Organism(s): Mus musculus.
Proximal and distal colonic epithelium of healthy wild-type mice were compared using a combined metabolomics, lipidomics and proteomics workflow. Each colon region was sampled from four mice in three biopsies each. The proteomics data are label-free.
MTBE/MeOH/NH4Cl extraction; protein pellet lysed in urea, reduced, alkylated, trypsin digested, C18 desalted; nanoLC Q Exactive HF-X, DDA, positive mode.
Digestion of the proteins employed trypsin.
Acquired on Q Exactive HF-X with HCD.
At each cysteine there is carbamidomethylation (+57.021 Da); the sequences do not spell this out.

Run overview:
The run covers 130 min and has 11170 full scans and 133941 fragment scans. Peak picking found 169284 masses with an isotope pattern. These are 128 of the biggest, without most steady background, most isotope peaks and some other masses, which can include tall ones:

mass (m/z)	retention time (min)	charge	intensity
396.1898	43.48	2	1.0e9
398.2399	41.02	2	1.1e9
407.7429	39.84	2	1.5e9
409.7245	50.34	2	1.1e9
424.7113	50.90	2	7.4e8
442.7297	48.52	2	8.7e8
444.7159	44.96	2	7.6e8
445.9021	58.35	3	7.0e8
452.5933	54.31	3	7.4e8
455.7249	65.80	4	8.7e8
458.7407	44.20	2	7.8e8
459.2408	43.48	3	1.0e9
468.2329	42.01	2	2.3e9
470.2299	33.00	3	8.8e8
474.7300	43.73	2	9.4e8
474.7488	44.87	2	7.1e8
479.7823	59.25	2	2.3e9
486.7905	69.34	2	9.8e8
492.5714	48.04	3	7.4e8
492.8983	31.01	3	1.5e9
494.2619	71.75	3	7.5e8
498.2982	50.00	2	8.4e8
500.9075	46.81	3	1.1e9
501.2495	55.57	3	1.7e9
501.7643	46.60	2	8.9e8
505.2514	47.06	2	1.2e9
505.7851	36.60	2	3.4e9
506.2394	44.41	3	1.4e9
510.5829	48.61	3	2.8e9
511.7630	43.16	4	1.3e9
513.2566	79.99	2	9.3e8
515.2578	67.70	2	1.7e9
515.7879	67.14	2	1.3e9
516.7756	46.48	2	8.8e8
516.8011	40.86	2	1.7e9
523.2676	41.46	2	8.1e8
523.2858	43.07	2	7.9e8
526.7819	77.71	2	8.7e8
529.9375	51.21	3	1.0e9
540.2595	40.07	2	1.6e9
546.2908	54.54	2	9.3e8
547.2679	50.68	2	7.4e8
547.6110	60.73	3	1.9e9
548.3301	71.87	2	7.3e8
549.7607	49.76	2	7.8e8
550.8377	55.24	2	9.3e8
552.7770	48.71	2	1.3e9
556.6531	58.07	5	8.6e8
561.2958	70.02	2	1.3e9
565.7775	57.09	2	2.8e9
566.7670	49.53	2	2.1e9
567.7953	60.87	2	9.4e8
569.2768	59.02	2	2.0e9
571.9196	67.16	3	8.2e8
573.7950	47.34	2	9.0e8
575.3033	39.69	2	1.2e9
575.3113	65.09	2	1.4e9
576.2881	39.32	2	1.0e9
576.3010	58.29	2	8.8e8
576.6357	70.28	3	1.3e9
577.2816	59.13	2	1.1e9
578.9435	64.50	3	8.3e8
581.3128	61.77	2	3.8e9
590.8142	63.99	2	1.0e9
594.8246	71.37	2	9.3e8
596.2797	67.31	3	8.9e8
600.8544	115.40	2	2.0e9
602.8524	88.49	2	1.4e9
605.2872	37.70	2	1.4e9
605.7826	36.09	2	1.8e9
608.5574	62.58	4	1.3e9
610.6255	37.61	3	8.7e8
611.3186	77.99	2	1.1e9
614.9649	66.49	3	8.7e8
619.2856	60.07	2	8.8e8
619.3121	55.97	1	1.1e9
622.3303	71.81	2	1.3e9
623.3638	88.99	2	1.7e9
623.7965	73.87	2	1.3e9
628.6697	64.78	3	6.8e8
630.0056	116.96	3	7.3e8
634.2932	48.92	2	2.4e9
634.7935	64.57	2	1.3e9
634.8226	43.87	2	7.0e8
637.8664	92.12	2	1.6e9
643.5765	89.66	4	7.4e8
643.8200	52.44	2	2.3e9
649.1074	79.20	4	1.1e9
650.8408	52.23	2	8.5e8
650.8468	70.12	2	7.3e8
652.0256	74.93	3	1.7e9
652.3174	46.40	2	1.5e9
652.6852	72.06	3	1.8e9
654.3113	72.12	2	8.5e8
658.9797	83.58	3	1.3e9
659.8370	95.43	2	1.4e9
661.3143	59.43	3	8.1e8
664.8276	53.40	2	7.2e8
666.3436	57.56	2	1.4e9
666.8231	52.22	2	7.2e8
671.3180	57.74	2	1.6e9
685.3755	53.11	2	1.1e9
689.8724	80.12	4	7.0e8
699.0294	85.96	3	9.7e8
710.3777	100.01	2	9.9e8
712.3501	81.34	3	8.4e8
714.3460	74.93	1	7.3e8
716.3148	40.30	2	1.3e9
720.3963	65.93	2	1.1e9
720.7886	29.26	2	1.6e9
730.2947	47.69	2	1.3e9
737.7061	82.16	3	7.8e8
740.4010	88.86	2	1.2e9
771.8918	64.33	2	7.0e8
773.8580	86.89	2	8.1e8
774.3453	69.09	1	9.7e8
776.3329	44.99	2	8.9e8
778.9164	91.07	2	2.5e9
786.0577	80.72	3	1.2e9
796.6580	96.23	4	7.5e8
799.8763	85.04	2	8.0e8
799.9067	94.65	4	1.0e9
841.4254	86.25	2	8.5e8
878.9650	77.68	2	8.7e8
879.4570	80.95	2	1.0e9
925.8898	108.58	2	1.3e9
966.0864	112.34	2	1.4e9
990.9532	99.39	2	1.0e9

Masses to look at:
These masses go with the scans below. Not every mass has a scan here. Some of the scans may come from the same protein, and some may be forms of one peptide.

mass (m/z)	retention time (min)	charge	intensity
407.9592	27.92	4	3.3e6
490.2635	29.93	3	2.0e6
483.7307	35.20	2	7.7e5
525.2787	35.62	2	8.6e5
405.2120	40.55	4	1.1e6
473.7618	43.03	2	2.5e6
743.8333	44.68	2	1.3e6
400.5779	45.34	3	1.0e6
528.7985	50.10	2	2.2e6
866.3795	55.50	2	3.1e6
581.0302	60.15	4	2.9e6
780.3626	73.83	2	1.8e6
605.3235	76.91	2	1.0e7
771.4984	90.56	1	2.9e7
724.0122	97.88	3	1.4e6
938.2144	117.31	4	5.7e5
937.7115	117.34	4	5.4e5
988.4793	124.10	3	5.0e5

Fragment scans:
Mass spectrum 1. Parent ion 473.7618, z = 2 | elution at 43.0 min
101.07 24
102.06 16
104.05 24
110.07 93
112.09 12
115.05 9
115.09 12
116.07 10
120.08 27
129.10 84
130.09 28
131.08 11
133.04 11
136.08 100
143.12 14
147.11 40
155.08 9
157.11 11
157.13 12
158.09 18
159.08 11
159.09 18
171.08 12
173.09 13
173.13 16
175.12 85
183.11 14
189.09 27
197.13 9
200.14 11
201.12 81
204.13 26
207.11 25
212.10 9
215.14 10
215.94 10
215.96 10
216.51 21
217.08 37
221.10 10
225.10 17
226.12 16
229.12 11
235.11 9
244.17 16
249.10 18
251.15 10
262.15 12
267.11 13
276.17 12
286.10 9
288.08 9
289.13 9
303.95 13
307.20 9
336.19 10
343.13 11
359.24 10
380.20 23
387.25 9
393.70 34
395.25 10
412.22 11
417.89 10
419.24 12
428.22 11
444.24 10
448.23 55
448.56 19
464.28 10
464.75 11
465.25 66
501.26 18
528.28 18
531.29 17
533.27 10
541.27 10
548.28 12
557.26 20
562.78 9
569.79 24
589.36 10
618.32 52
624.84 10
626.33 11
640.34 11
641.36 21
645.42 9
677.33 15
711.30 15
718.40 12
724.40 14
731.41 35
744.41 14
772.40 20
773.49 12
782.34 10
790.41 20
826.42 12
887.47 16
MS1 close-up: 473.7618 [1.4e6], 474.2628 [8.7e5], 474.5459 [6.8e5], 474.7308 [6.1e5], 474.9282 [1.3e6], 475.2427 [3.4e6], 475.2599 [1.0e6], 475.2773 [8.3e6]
Possible identities:
1. RLEEIMR [99%]
Peak identities: Imm-E 102.06; Imm-M 104.05; Imm-R-NH3 112.09; y1-H2O+ 157.11; y1-NH3+ 158.09; y1+ 175.12; y2-NH3+ 289.13; y3+ 419.24; p-H2O++ 464.75; p-NH3++ 465.25; b4+ 528.28; y4+ 548.28; b5+ 641.36; y5+ 677.33; a6+ 744.41; b6+ 772.40; y6+ 790.41

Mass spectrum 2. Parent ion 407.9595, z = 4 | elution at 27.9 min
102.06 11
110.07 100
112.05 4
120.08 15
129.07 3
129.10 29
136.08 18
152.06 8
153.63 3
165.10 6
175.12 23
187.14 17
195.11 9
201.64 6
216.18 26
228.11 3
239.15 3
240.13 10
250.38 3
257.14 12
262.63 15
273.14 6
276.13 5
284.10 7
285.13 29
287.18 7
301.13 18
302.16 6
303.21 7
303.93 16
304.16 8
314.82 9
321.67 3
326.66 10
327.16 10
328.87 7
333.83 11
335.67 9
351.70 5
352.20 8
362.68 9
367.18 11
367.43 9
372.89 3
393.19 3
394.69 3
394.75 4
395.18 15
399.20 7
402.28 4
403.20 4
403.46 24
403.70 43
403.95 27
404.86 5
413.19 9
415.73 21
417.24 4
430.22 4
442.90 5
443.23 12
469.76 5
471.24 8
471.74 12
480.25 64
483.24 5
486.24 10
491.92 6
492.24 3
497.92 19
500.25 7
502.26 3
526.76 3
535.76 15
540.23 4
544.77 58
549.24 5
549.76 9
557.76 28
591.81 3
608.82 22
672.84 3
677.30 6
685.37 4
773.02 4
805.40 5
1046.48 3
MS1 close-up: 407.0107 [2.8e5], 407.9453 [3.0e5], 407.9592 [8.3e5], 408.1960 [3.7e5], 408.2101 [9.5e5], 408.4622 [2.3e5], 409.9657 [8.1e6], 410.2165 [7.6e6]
Possible identities:
1. HFQKEEQERLER [99%]
Peak identities: Imm-E 102.06; Imm-H 110.07; Imm-F 120.08; y1+ 175.12; a2+ 257.14; b4-NH3++ 262.63; internal FQ 276.13; b2+ 285.13; y4++ 287.18; y2+ 304.16; b5-H2O++ 326.66; b5-NH3++ 327.16; b5++ 335.67; y5++ 351.70; b3-H2O+ 395.18; p-H2O++++ 403.46; p-NH3++++ 403.70; p-NH3++++ isotope 403.95; b9+++ 404.86; b3+ 413.19; y6++ 415.73; y3+ 417.24; y7-H2O++ 471.24; y7-NH3++ 471.74; y7++ 480.25; y11+++ 497.92; y8-H2O++ 535.76; y8++ 544.77; y9++ 608.82; y10++ 672.84

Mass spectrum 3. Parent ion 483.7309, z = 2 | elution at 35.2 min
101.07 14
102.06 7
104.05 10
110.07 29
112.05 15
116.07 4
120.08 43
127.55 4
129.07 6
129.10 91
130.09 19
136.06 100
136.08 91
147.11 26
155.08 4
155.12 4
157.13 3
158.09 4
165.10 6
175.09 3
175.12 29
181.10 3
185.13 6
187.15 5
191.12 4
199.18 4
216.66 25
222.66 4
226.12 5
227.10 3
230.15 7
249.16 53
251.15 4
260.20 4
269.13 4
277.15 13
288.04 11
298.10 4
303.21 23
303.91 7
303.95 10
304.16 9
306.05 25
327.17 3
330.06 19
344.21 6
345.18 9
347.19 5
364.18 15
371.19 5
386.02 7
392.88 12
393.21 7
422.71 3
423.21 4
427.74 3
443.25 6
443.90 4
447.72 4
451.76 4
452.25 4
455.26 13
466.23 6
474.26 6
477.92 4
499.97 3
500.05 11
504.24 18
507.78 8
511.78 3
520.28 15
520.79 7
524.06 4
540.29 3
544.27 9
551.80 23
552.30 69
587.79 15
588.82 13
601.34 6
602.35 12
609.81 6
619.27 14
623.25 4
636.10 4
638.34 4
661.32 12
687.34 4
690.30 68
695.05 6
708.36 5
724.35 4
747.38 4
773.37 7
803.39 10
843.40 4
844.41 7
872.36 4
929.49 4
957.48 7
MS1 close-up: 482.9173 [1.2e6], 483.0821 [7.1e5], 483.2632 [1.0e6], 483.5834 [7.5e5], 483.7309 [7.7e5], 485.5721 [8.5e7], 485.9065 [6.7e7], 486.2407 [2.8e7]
Possible identities:
1. YLADAEER [99%]
Peak identities: Imm-E 102.06; Imm-Y 136.08; y1-NH3+ 158.09; y1+ 175.12; a2+ 249.16; b2+ 277.15; y2+ 304.16; internal LADA 371.19; y4+ 504.24; y5+ 619.27; y6+ 690.30; y7+ 803.39

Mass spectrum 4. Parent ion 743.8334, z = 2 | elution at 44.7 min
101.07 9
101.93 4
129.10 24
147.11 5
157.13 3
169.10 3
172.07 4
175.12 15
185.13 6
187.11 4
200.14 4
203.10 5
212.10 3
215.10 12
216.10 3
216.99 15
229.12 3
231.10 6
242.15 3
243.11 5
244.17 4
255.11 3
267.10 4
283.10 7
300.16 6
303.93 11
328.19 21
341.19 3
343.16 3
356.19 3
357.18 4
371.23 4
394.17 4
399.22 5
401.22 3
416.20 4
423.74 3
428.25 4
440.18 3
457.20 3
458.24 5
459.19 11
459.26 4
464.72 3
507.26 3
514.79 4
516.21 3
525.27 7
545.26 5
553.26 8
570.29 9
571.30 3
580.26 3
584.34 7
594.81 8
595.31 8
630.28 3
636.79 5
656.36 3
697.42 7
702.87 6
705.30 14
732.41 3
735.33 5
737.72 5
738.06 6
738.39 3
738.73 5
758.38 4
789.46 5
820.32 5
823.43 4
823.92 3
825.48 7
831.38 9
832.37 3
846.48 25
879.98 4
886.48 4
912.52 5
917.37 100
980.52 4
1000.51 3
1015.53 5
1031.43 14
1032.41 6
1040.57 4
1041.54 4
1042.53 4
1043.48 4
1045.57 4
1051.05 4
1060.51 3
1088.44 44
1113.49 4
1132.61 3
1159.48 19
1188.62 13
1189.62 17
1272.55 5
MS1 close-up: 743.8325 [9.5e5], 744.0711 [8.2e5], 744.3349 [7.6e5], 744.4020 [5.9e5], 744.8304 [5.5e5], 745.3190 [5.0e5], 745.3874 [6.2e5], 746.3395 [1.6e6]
Possible identities:
1. VDLAGNPDCSGPER [99%]
Peak identities: internal LA-CO 157.13; internal GN 172.07; y1+ 175.12; internal LA 185.13; a2+ 187.11; internal NP 212.10; b2+ 215.10; internal LAG 242.15; internal AGN 243.11; internal DLA 300.16; b3+ 328.19; internal LAGN 356.19; internal DLAG 357.18; a4+ 371.23; b4+ 399.22; y3+ 401.22; y4+ 458.24; y8++ 459.19; y9++ 516.21; y5+ 545.26; b6-NH3+ 553.26; b6+ 570.29; y12++ 636.79; y6+ 705.30; p-NH3++ 735.33; y7+ 820.32; y8+ 917.37; y9+ 1031.43; y10+ 1088.44; y11+ 1159.48; y12+ 1272.55
Apparently also in the isolation window: KAAAELLQSQGSQAGGSQTLKR, 3+, precursor 743.74. Ions: b2+ 200.14; b6+ 584.34; b7+ 697.42; y7+ 789.46; b8+ 825.48; y8+ 846.48; b9+ 912.52; b10+ 1040.57; y11+ 1132.61; y12+ 1189.62

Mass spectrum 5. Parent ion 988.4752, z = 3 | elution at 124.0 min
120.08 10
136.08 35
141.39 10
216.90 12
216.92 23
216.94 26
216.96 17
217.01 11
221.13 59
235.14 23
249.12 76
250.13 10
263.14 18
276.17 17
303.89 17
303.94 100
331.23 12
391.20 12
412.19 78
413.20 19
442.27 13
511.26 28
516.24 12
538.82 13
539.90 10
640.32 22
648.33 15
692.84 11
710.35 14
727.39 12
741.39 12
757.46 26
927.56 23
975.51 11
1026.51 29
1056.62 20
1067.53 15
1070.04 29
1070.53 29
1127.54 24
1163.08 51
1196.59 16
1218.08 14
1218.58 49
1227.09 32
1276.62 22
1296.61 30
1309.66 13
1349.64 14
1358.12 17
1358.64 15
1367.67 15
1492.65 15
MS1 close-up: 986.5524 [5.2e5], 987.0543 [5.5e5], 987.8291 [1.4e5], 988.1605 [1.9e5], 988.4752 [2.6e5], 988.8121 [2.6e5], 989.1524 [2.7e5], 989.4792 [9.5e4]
Possible identities:
1. TFYVQADSPEDMHSWIEGIGAAVQALK [90%]
Peak identities: Imm-F 120.08; Imm-Y 136.08; a2+ 221.13; internal YV-CO 235.14; b2+ 249.12; internal YV 263.14; y3+ 331.23; b3+ 412.19; y4-NH3+ 442.27; b4+ 511.26; b6+ 710.35; y8+ 757.46; y10+ 927.56; y19++ 1026.51; y11+ 1056.62; y20++ 1070.04; y21++ 1127.54; y22++ 1163.08; y23-H2O++ 1218.08; y23-NH3++ 1218.58; y23++ 1227.09; y24++ 1276.62; y25-NH3++ 1349.64

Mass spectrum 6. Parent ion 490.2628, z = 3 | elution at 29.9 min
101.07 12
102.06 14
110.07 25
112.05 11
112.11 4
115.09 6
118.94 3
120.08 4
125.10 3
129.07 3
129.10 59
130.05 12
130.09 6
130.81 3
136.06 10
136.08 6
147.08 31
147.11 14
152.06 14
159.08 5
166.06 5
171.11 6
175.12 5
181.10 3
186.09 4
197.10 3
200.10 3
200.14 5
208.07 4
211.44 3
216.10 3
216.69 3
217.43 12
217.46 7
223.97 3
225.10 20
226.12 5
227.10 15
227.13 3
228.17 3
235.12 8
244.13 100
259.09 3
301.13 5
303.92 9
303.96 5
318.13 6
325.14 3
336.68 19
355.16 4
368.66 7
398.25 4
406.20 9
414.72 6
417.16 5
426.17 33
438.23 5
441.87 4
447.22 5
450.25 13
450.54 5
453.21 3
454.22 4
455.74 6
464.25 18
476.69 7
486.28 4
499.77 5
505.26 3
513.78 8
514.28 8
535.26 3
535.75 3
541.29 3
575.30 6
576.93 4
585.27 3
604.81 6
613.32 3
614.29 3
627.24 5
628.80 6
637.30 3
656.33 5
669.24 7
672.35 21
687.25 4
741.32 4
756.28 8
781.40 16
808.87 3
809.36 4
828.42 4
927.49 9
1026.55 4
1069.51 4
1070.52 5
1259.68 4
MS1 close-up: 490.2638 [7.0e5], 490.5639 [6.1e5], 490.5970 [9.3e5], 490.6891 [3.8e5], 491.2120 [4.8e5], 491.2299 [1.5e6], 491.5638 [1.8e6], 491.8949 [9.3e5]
Possible identities:
1. KVKDENNVVAQPQ [99%]
Peak identities: Imm-Q 101.07; Imm-E 102.06; y1-H2O+ 129.07; y1-NH3+ 130.05; y1+ 147.08; y2-H2O+ 226.12; y2-NH3+ 227.10; b2+ 228.17; y2+ 244.13; y3-NH3+ 355.16; b7-NH3++ 406.20; b7++ 414.72; b8-NH3++ 455.74; b8++ 464.25; b9++ 513.78; b11-NH3++ 604.81; b11++ 613.32; b7+ 828.42; b8+ 927.49; b9+ 1026.55

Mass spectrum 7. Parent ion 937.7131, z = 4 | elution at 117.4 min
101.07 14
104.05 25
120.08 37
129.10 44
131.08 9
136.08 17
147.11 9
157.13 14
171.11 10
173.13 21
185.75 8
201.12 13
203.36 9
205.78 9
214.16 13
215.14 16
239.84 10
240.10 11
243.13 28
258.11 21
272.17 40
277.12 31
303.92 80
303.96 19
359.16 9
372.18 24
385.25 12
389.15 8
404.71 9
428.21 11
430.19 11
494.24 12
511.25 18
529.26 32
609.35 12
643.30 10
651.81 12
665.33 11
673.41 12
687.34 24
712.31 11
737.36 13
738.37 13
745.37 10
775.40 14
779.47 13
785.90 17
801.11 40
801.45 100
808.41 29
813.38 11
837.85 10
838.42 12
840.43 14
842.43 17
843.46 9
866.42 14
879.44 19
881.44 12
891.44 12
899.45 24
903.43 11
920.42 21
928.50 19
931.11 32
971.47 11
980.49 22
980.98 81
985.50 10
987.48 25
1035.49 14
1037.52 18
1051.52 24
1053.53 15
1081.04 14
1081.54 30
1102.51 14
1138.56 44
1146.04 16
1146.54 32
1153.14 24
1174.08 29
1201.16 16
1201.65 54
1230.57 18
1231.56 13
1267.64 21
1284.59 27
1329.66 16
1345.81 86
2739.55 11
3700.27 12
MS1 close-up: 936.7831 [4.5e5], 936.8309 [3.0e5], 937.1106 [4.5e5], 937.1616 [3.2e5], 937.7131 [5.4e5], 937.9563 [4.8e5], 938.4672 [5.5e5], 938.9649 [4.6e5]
Possible identities:
1. LEEVCLKDPMSVADSLYNLQLVQDFCASHLPR [99%]
Peak identities: Imm-Q 101.07; Imm-M 104.05; Imm-F 120.08; Imm-Y 136.08; a2+ 215.14; b2+ 243.13; y2+ 272.17; b3+ 372.18; y3+ 385.25; b7-NH3++ 428.21; b8++ 494.24; y5+ 609.35; b11-NH3++ 643.30; b11++ 651.81; y11++ 665.33; y13++ 785.90; y7+ 840.43; y14++ 842.43; y15++ 899.45; y16++ 980.98; b8+ 987.48; y17++ 1037.52; y18++ 1081.04; y18++ isotope 1081.54; y9+ 1102.51; y19++ 1138.56; y20++ 1174.08; y10+ 1230.57; b11-H2O+ 1284.59; y11+ 1329.66

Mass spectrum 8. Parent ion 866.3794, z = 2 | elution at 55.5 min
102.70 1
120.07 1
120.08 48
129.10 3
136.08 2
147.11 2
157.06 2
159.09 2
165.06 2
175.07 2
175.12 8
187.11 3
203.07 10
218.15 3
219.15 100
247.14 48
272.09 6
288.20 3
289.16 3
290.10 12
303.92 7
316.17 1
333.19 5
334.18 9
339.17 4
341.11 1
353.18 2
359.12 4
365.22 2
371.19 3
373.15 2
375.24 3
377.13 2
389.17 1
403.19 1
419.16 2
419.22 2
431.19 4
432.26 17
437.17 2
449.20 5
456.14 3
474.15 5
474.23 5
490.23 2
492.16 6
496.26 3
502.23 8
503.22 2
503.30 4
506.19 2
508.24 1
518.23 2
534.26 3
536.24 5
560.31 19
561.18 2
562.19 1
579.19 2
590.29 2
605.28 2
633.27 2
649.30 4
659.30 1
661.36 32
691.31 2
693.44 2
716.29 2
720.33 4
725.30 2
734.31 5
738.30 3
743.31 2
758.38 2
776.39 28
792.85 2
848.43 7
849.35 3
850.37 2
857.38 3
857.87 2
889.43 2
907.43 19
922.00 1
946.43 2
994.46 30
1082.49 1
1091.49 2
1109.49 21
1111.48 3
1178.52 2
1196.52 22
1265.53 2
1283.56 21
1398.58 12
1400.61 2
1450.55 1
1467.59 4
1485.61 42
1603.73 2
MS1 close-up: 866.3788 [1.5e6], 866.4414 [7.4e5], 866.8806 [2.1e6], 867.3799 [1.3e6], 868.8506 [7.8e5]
Possible identities:
1. FVSDSSDSMDTGAGSIR [99%]
Peak identities: Imm-F 120.08; internal SS-H2O 157.06; internal SS 175.07; y1+ 175.12; internal VS 187.11; internal SD 203.07; a2+ 219.15; b2+ 247.14; internal SDS-H2O 272.09; y2+ 288.20; internal SDS 290.10; b3-H2O+ 316.17; b3+ 334.18; y3+ 375.24; internal SDSS 377.13; internal VSDS 389.17; b4-H2O+ 431.19; y4+ 432.26; b4+ 449.20; y5+ 503.30; a5+ 508.24; b5-H2O+ 518.23; b5+ 536.24; y6+ 560.31; y13-H2O++ 633.27; y7+ 661.36; y15-H2O++ 734.31; b7+ 738.30; y15++ 743.31; y8-H2O+ 758.38; y8+ 776.39; y16++ 792.85; p-H2O++ 857.38; p-NH3++ 857.87; y9-H2O+ 889.43; y9+ 907.43; y10+ 994.46; y11-H2O+ 1091.49; y11+ 1109.49; y12-H2O+ 1178.52; y12+ 1196.52; y13+ 1283.56; y14+ 1398.58; y15-H2O+ 1467.59; y15+ 1485.61

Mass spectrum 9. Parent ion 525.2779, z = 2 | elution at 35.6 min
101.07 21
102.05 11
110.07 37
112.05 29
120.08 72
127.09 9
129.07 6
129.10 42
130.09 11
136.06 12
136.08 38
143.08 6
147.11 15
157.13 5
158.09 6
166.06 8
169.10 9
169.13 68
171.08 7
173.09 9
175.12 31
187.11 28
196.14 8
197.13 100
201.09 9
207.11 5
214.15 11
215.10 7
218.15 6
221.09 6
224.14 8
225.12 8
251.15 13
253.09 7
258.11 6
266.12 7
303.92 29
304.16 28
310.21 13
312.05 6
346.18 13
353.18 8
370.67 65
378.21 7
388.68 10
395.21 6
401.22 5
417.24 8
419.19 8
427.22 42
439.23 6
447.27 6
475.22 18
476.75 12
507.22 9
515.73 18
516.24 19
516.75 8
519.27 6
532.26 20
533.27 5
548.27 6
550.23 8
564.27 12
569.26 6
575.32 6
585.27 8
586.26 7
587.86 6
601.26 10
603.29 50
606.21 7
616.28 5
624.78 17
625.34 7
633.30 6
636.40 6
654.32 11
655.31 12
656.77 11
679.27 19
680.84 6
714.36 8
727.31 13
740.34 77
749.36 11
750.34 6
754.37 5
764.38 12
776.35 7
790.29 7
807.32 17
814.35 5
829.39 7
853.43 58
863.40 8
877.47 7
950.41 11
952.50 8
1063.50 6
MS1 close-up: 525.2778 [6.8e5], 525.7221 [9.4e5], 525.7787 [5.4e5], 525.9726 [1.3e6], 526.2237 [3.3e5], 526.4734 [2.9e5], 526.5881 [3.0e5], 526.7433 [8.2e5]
Possible identities:
1. PVIHQEGNR [99%]
Peak identities: Imm-Q 101.07; Imm-E 102.05; Imm-H 110.07; y1-NH3+ 158.09; a2+ 169.13; y1+ 175.12; b2+ 197.13; b4++ 224.14; internal IH 251.15; internal QE 258.11; b3+ 310.21; y3+ 346.18; y6++ 370.67; y7++ 427.22; b4+ 447.27; y4+ 475.22; y8++ 476.75; b5+ 575.32; y5-H2O+ 585.27; y5-NH3+ 586.26; y5+ 603.29; y6+ 740.34; y7+ 853.43; y8+ 952.50

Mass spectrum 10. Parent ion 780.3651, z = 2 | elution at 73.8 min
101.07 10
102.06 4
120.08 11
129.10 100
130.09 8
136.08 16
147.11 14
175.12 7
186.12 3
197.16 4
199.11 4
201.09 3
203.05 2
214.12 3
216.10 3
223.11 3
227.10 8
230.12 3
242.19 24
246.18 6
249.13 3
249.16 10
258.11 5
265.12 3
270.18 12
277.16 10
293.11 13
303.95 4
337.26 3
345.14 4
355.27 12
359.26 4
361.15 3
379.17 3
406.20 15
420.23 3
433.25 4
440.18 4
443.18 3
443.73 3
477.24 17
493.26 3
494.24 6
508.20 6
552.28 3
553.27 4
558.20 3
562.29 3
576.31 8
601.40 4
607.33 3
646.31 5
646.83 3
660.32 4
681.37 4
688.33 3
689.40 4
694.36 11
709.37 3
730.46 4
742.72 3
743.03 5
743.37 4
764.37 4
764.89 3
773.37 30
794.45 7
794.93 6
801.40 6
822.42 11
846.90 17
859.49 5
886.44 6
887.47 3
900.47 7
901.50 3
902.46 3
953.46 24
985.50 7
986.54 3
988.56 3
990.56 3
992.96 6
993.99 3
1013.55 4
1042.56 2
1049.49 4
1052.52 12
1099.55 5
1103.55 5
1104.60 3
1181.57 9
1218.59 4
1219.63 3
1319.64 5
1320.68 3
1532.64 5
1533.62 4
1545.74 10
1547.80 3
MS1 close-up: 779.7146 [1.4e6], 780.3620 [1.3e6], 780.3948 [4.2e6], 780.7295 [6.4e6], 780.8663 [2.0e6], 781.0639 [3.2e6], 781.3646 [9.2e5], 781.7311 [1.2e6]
Possible identities:
1. YSQEVMQSLSTMR [99%]
Peak identities: Imm-Q 101.07; Imm-E 102.06; Imm-Y 136.08; y1+ 175.12; a2+ 223.11; b3-H2O+ 361.15; b3+ 379.17; y4+ 494.24; b4+ 508.20; y5+ 607.33; y11-H2O++ 646.31; y6+ 694.36; y7+ 822.42; y8+ 953.46; y9+ 1052.52; y10+ 1181.57

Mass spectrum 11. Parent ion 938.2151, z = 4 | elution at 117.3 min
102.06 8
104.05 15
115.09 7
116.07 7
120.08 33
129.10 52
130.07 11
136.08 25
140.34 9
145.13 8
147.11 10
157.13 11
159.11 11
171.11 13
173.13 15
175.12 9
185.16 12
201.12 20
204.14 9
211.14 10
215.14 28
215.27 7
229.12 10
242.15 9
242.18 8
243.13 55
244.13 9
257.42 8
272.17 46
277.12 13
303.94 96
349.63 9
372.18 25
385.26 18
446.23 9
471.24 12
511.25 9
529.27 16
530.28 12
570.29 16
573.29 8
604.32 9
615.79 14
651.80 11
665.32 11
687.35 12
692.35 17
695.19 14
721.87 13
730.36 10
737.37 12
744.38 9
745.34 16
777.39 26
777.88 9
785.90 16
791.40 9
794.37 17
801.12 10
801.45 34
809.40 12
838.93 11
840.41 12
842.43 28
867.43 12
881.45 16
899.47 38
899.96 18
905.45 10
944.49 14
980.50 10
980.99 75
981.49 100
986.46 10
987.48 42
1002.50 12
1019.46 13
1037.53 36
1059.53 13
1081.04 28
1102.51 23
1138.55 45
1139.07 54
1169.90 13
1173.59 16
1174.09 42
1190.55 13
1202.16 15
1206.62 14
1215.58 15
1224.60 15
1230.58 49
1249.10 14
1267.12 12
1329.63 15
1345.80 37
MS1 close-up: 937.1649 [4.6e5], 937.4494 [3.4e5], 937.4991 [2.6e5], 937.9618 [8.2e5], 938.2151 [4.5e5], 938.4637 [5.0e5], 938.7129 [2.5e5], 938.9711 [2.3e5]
Possible identities:
1. LEEVCLKDPMSVADSLYNLQLVQDFCASHLPR as its M+2 isotope [99%]
Peak identities: Imm-E 102.06; Imm-M 104.05; Imm-F 120.08; Imm-Y 136.08; internal VA 171.11; internal SL-CO 173.13; y1+ 175.12; internal SL 201.12; internal LP 211.14; a2+ 215.14; internal EV 229.12; internal LQ 242.15; internal LK 242.18; b2+ 243.13; internal KD 244.13; y2+ 272.17; b3+ 372.18; y3+ 385.26; b4+ 471.24; y10++ 615.79; b11++ 651.80; y11++ 665.32; b12-H2O++ 692.35; y12++ 721.87; y13-NH3++ 777.39; y13++ 785.90; b14++ 794.37; y7+ 840.41; y14++ 842.43; y15++ 899.47; y16++ 980.99; y16++ isotope 981.49; b8+ 987.48; y17++ 1037.53; y18++ 1081.04; y9+ 1102.51; y19++ 1138.55; y20++ 1174.09; b10+ 1215.58; y10+ 1230.58; y22++ 1267.12; y11+ 1329.63

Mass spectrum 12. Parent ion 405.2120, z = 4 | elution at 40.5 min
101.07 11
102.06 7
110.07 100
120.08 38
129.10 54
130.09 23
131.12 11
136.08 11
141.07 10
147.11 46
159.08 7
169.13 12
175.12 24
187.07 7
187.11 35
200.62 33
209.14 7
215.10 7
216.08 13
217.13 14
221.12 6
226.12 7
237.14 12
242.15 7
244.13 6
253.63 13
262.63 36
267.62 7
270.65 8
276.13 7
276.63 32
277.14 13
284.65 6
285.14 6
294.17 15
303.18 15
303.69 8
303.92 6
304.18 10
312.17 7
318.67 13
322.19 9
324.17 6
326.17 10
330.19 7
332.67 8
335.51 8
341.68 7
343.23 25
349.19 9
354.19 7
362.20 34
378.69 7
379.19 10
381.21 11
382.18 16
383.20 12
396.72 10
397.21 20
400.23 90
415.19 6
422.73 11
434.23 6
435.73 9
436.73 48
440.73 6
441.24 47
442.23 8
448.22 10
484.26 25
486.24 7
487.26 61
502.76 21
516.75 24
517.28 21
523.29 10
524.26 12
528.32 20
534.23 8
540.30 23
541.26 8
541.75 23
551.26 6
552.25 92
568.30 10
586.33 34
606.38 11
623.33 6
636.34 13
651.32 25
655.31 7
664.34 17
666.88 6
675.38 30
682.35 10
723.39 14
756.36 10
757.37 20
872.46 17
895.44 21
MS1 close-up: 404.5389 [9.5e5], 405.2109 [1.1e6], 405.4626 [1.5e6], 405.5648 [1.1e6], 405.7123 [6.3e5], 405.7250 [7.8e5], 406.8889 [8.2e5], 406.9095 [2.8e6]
Possible identities:
1. EREHVPFHVSPGAR [99%]
Peak identities: a1+ 102.06; Imm-H 110.07; Imm-F 120.08; y1+ 175.12; internal VS 187.11; y4++ 200.62; internal HV-CO 209.14; internal PGA 226.12; internal HV 237.14; y5++ 244.13; b4-H2O++ 267.62; b4++ 276.63; internal FH 285.14; y3+ 303.18; internal HVS 324.17; b5++ 326.17; y7++ 362.20; y4-NH3+ 383.20; y4+ 400.23; b3+ 415.19; y8++ 435.73; b7++ 448.22; y9++ 484.26; y5+ 487.26; b8++ 516.75; a4+ 524.26; b4+ 552.25; y6+ 586.33; a5+ 623.33; b5+ 651.32; y7+ 723.39; b7+ 895.44

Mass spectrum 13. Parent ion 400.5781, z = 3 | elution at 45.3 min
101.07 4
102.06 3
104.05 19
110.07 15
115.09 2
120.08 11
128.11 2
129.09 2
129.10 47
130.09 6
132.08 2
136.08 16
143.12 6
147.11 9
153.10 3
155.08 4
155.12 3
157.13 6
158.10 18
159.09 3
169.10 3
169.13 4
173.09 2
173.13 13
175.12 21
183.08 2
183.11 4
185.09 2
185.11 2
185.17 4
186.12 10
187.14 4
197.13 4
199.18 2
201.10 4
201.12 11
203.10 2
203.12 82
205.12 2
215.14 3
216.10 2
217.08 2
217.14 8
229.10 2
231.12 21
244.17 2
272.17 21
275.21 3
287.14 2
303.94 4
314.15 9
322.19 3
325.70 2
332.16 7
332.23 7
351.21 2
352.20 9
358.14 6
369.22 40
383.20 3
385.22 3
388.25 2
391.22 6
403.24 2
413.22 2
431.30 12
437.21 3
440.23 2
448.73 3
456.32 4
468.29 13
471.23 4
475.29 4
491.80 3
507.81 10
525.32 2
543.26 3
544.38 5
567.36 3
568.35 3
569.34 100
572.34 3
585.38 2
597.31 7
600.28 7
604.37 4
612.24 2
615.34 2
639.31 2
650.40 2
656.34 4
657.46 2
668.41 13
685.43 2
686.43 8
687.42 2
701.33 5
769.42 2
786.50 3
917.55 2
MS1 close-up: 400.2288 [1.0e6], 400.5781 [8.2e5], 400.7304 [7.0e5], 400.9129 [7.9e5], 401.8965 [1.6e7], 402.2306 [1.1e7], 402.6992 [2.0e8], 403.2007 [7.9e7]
Possible identities:
1. GKPMELIVGKK [90%]
Peak identities: Imm-E 102.06; Imm-M 104.05; y1-H2O+ 129.10; y1-NH3+ 130.09; y1+ 147.11; b2-NH3+ 169.10; b2+ 186.12; y2+ 275.21; y3+ 332.23; y4+ 431.30; y9++ 507.81; b5+ 543.26; y5+ 544.38; b6-NH3+ 639.31; b6+ 656.34; y6+ 657.46; b7+ 769.42; y7+ 786.50; y8+ 917.55
Apparently also in the isolation window: MVTVPPR, 2+, precursor 400.23. Ions: y1+ 175.12; b2+ 231.12; y2+ 272.17; b3+ 332.16; y3+ 369.22; y4+ 468.29; y5+ 569.34; y6+ 668.41

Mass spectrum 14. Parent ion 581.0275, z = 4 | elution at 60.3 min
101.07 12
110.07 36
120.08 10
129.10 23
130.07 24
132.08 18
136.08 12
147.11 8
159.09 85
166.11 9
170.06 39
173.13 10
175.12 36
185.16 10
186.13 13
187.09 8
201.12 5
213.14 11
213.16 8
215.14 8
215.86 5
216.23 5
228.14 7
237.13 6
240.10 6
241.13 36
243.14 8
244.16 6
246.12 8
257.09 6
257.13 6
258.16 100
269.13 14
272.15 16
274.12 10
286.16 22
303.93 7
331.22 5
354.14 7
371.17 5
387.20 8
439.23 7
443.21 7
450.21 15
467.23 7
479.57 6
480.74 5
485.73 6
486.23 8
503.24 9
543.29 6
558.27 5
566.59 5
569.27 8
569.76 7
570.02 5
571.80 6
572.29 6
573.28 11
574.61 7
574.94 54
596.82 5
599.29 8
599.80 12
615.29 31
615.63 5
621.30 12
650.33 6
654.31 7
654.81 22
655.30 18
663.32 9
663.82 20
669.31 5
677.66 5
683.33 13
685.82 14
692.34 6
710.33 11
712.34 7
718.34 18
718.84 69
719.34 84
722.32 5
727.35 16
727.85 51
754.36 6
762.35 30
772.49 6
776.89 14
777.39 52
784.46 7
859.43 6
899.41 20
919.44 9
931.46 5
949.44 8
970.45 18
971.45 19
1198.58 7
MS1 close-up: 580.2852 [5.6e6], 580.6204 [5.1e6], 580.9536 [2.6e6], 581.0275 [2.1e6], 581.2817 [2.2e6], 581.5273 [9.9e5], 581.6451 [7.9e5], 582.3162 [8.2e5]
Possible identities:
1. WSWGSPLHGSSSIHSGDPDRR [90%]
Peak identities: Imm-H 110.07; Imm-W 159.09; y2++ 166.11; y1+ 175.12; a2+ 246.12; y4++ 272.15; b2+ 274.12; y2+ 331.22; b8-H2O++ 467.23; y14+++ 503.24; y16+++ 573.28; y18+++ 621.30; y19+++ 683.33; y13++ 685.82; y20+++ 712.34; y14++ 754.36; y16++ 859.43; y18++ 931.46
Apparently also in the isolation window: WVQQNIAHFGGNPDR, 3+, precursor 580.29. Ions: b2+ 286.16; y3+ 387.20; y6+ 615.29; y7+ 762.35; y8+ 899.41; y9+ 970.45

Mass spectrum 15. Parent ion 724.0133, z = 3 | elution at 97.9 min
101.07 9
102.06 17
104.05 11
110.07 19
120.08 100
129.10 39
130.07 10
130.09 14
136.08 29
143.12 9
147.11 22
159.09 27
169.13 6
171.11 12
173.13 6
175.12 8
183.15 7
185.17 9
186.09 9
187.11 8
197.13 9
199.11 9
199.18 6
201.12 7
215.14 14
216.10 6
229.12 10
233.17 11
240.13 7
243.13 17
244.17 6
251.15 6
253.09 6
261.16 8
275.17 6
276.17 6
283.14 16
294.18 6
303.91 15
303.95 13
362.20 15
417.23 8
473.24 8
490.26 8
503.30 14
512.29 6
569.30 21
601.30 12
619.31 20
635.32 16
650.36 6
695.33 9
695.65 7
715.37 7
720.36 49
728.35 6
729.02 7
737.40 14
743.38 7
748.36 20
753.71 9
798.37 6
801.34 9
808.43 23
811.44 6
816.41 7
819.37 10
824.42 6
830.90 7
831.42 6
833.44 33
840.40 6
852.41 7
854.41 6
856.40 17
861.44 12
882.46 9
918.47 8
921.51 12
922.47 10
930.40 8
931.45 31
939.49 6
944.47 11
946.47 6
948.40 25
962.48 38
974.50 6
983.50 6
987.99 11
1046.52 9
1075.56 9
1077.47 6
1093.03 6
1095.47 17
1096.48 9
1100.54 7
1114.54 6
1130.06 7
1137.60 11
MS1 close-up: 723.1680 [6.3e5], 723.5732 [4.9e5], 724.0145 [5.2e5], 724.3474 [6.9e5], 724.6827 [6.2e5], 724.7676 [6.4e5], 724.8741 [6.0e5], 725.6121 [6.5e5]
Possible identities:
1. EKDDTMVEFLELTEQSQK [99%]
Peak identities: Imm-Q 101.07; a1+ 102.06; Imm-M 104.05; Imm-F 120.08; y1-H2O+ 129.10; y1-NH3+ 130.09; y1+ 147.11; b2-H2O+ 240.13; y2+ 275.17; y3+ 362.20; y7++ 417.23; y4-NH3+ 473.24; y4+ 490.26; y5-H2O+ 601.30; y5+ 619.31; y6+ 720.36; b7-H2O+ 801.34; y7-NH3+ 816.41; b7+ 819.37; y7+ 833.44; b8-H2O+ 930.40; y8-H2O+ 944.47; b8+ 948.40; y8+ 962.48; y9+ 1075.56; b9-H2O+ 1077.47; b9+ 1095.47

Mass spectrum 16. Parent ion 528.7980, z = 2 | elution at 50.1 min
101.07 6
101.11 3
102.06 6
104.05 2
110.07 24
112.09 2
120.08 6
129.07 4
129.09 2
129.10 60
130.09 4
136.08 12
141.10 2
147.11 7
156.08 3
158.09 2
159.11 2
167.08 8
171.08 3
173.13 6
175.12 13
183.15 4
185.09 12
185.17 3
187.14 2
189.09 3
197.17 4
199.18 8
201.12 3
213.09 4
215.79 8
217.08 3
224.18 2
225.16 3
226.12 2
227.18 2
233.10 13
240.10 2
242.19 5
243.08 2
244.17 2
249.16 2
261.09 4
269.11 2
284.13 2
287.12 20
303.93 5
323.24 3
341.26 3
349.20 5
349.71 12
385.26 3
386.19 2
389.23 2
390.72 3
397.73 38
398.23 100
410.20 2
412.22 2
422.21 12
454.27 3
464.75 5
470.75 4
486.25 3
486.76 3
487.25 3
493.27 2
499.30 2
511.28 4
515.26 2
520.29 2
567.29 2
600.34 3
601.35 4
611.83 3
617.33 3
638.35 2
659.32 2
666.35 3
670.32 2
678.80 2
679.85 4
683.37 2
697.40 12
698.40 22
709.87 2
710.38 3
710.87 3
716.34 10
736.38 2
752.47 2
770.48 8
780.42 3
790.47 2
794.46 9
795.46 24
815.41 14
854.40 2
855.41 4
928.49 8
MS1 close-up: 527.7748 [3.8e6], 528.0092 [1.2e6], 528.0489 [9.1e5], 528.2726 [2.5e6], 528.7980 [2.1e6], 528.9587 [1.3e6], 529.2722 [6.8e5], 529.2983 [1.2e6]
Possible identities:
1. KLVGATTVHM [99%]
Peak identities: a1+ 101.11; Imm-M 104.05; Imm-H 110.07; b2-H2O+ 224.18; b2-NH3+ 225.16; b2+ 242.19; y2-H2O+ 269.11; y2+ 287.12; b3-H2O+ 323.24; b3+ 341.26; y3+ 386.19; b9++ 454.27; y9++ 464.75; p-NH3++ 520.29; y6+ 659.32; y7+ 716.34; b8-H2O+ 752.47; b8+ 770.48; y8+ 815.41; y9+ 928.49
Apparently also in the isolation window: EMPPTNPIR, 2+, precursor 527.77. Ions: y1+ 175.12; b2+ 261.09; y3+ 385.26; y4+ 499.30; y5+ 600.34; y6+ 697.40; y7+ 794.46

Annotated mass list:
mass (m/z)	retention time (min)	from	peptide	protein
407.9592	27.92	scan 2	HFQKEEQERLER	Map7
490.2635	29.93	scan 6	KVKDENNVVAQPQ	Azgp1
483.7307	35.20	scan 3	YLADAEER	Otud7b
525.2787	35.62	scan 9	PVIHQEGNR	Aip
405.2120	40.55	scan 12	EREHVPFHVSPGAR	Map7
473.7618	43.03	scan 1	RLEEIMR	Map7
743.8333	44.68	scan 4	VDLAGNPDCSGPER	Akap9
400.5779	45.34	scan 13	GKPMELIVGKK	Aip
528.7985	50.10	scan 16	KLVGATTVHM	Dglucy
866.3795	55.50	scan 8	FVSDSSDSMDTGAGSIR	Atp5if1
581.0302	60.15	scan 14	WSWGSPLHGSSSIHSGDPDRR	Map7
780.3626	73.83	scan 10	YSQEVMQSLSTMR	Otud7b
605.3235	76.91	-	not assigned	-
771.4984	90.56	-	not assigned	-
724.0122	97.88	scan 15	EKDDTMVEFLELTEQSQK	Akap9
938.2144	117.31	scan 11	LEEVCLKDPMSVADSLYNLQLVQDFCASHLPR as its M+2 isotope	Camsap3
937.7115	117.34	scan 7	LEEVCLKDPMSVADSLYNLQLVQDFCASHLPR	Camsap3
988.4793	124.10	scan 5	TFYVQADSPEDMHSWIEGIGAAVQALK	Plekha2

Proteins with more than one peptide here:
- Scans 1, 2, 12 and 14: 4 peptides of Ensconsin (Map7, O88735). These scans cover residues 160-180, 299-312, 571-582 and 585-591 of its 730 residues.
- Scans 3 and 10: 2 peptides of OTU domain-containing protein 7B (Otud7b, B2RUR8). These scans cover residues 589-601 and 632-639 of its 840 residues.
- Scans 4 and 15: 2 peptides of A-kinase anchor protein 9 (Akap9, Q70FJ1). These scans cover residues 66-79 and 206-223 of its 3797 residues.
- Scans 9 and 13: 2 peptides of AH receptor-interacting protein (Aip, O08915). These scans cover residues 57-67 and 180-188 of its 330 residues.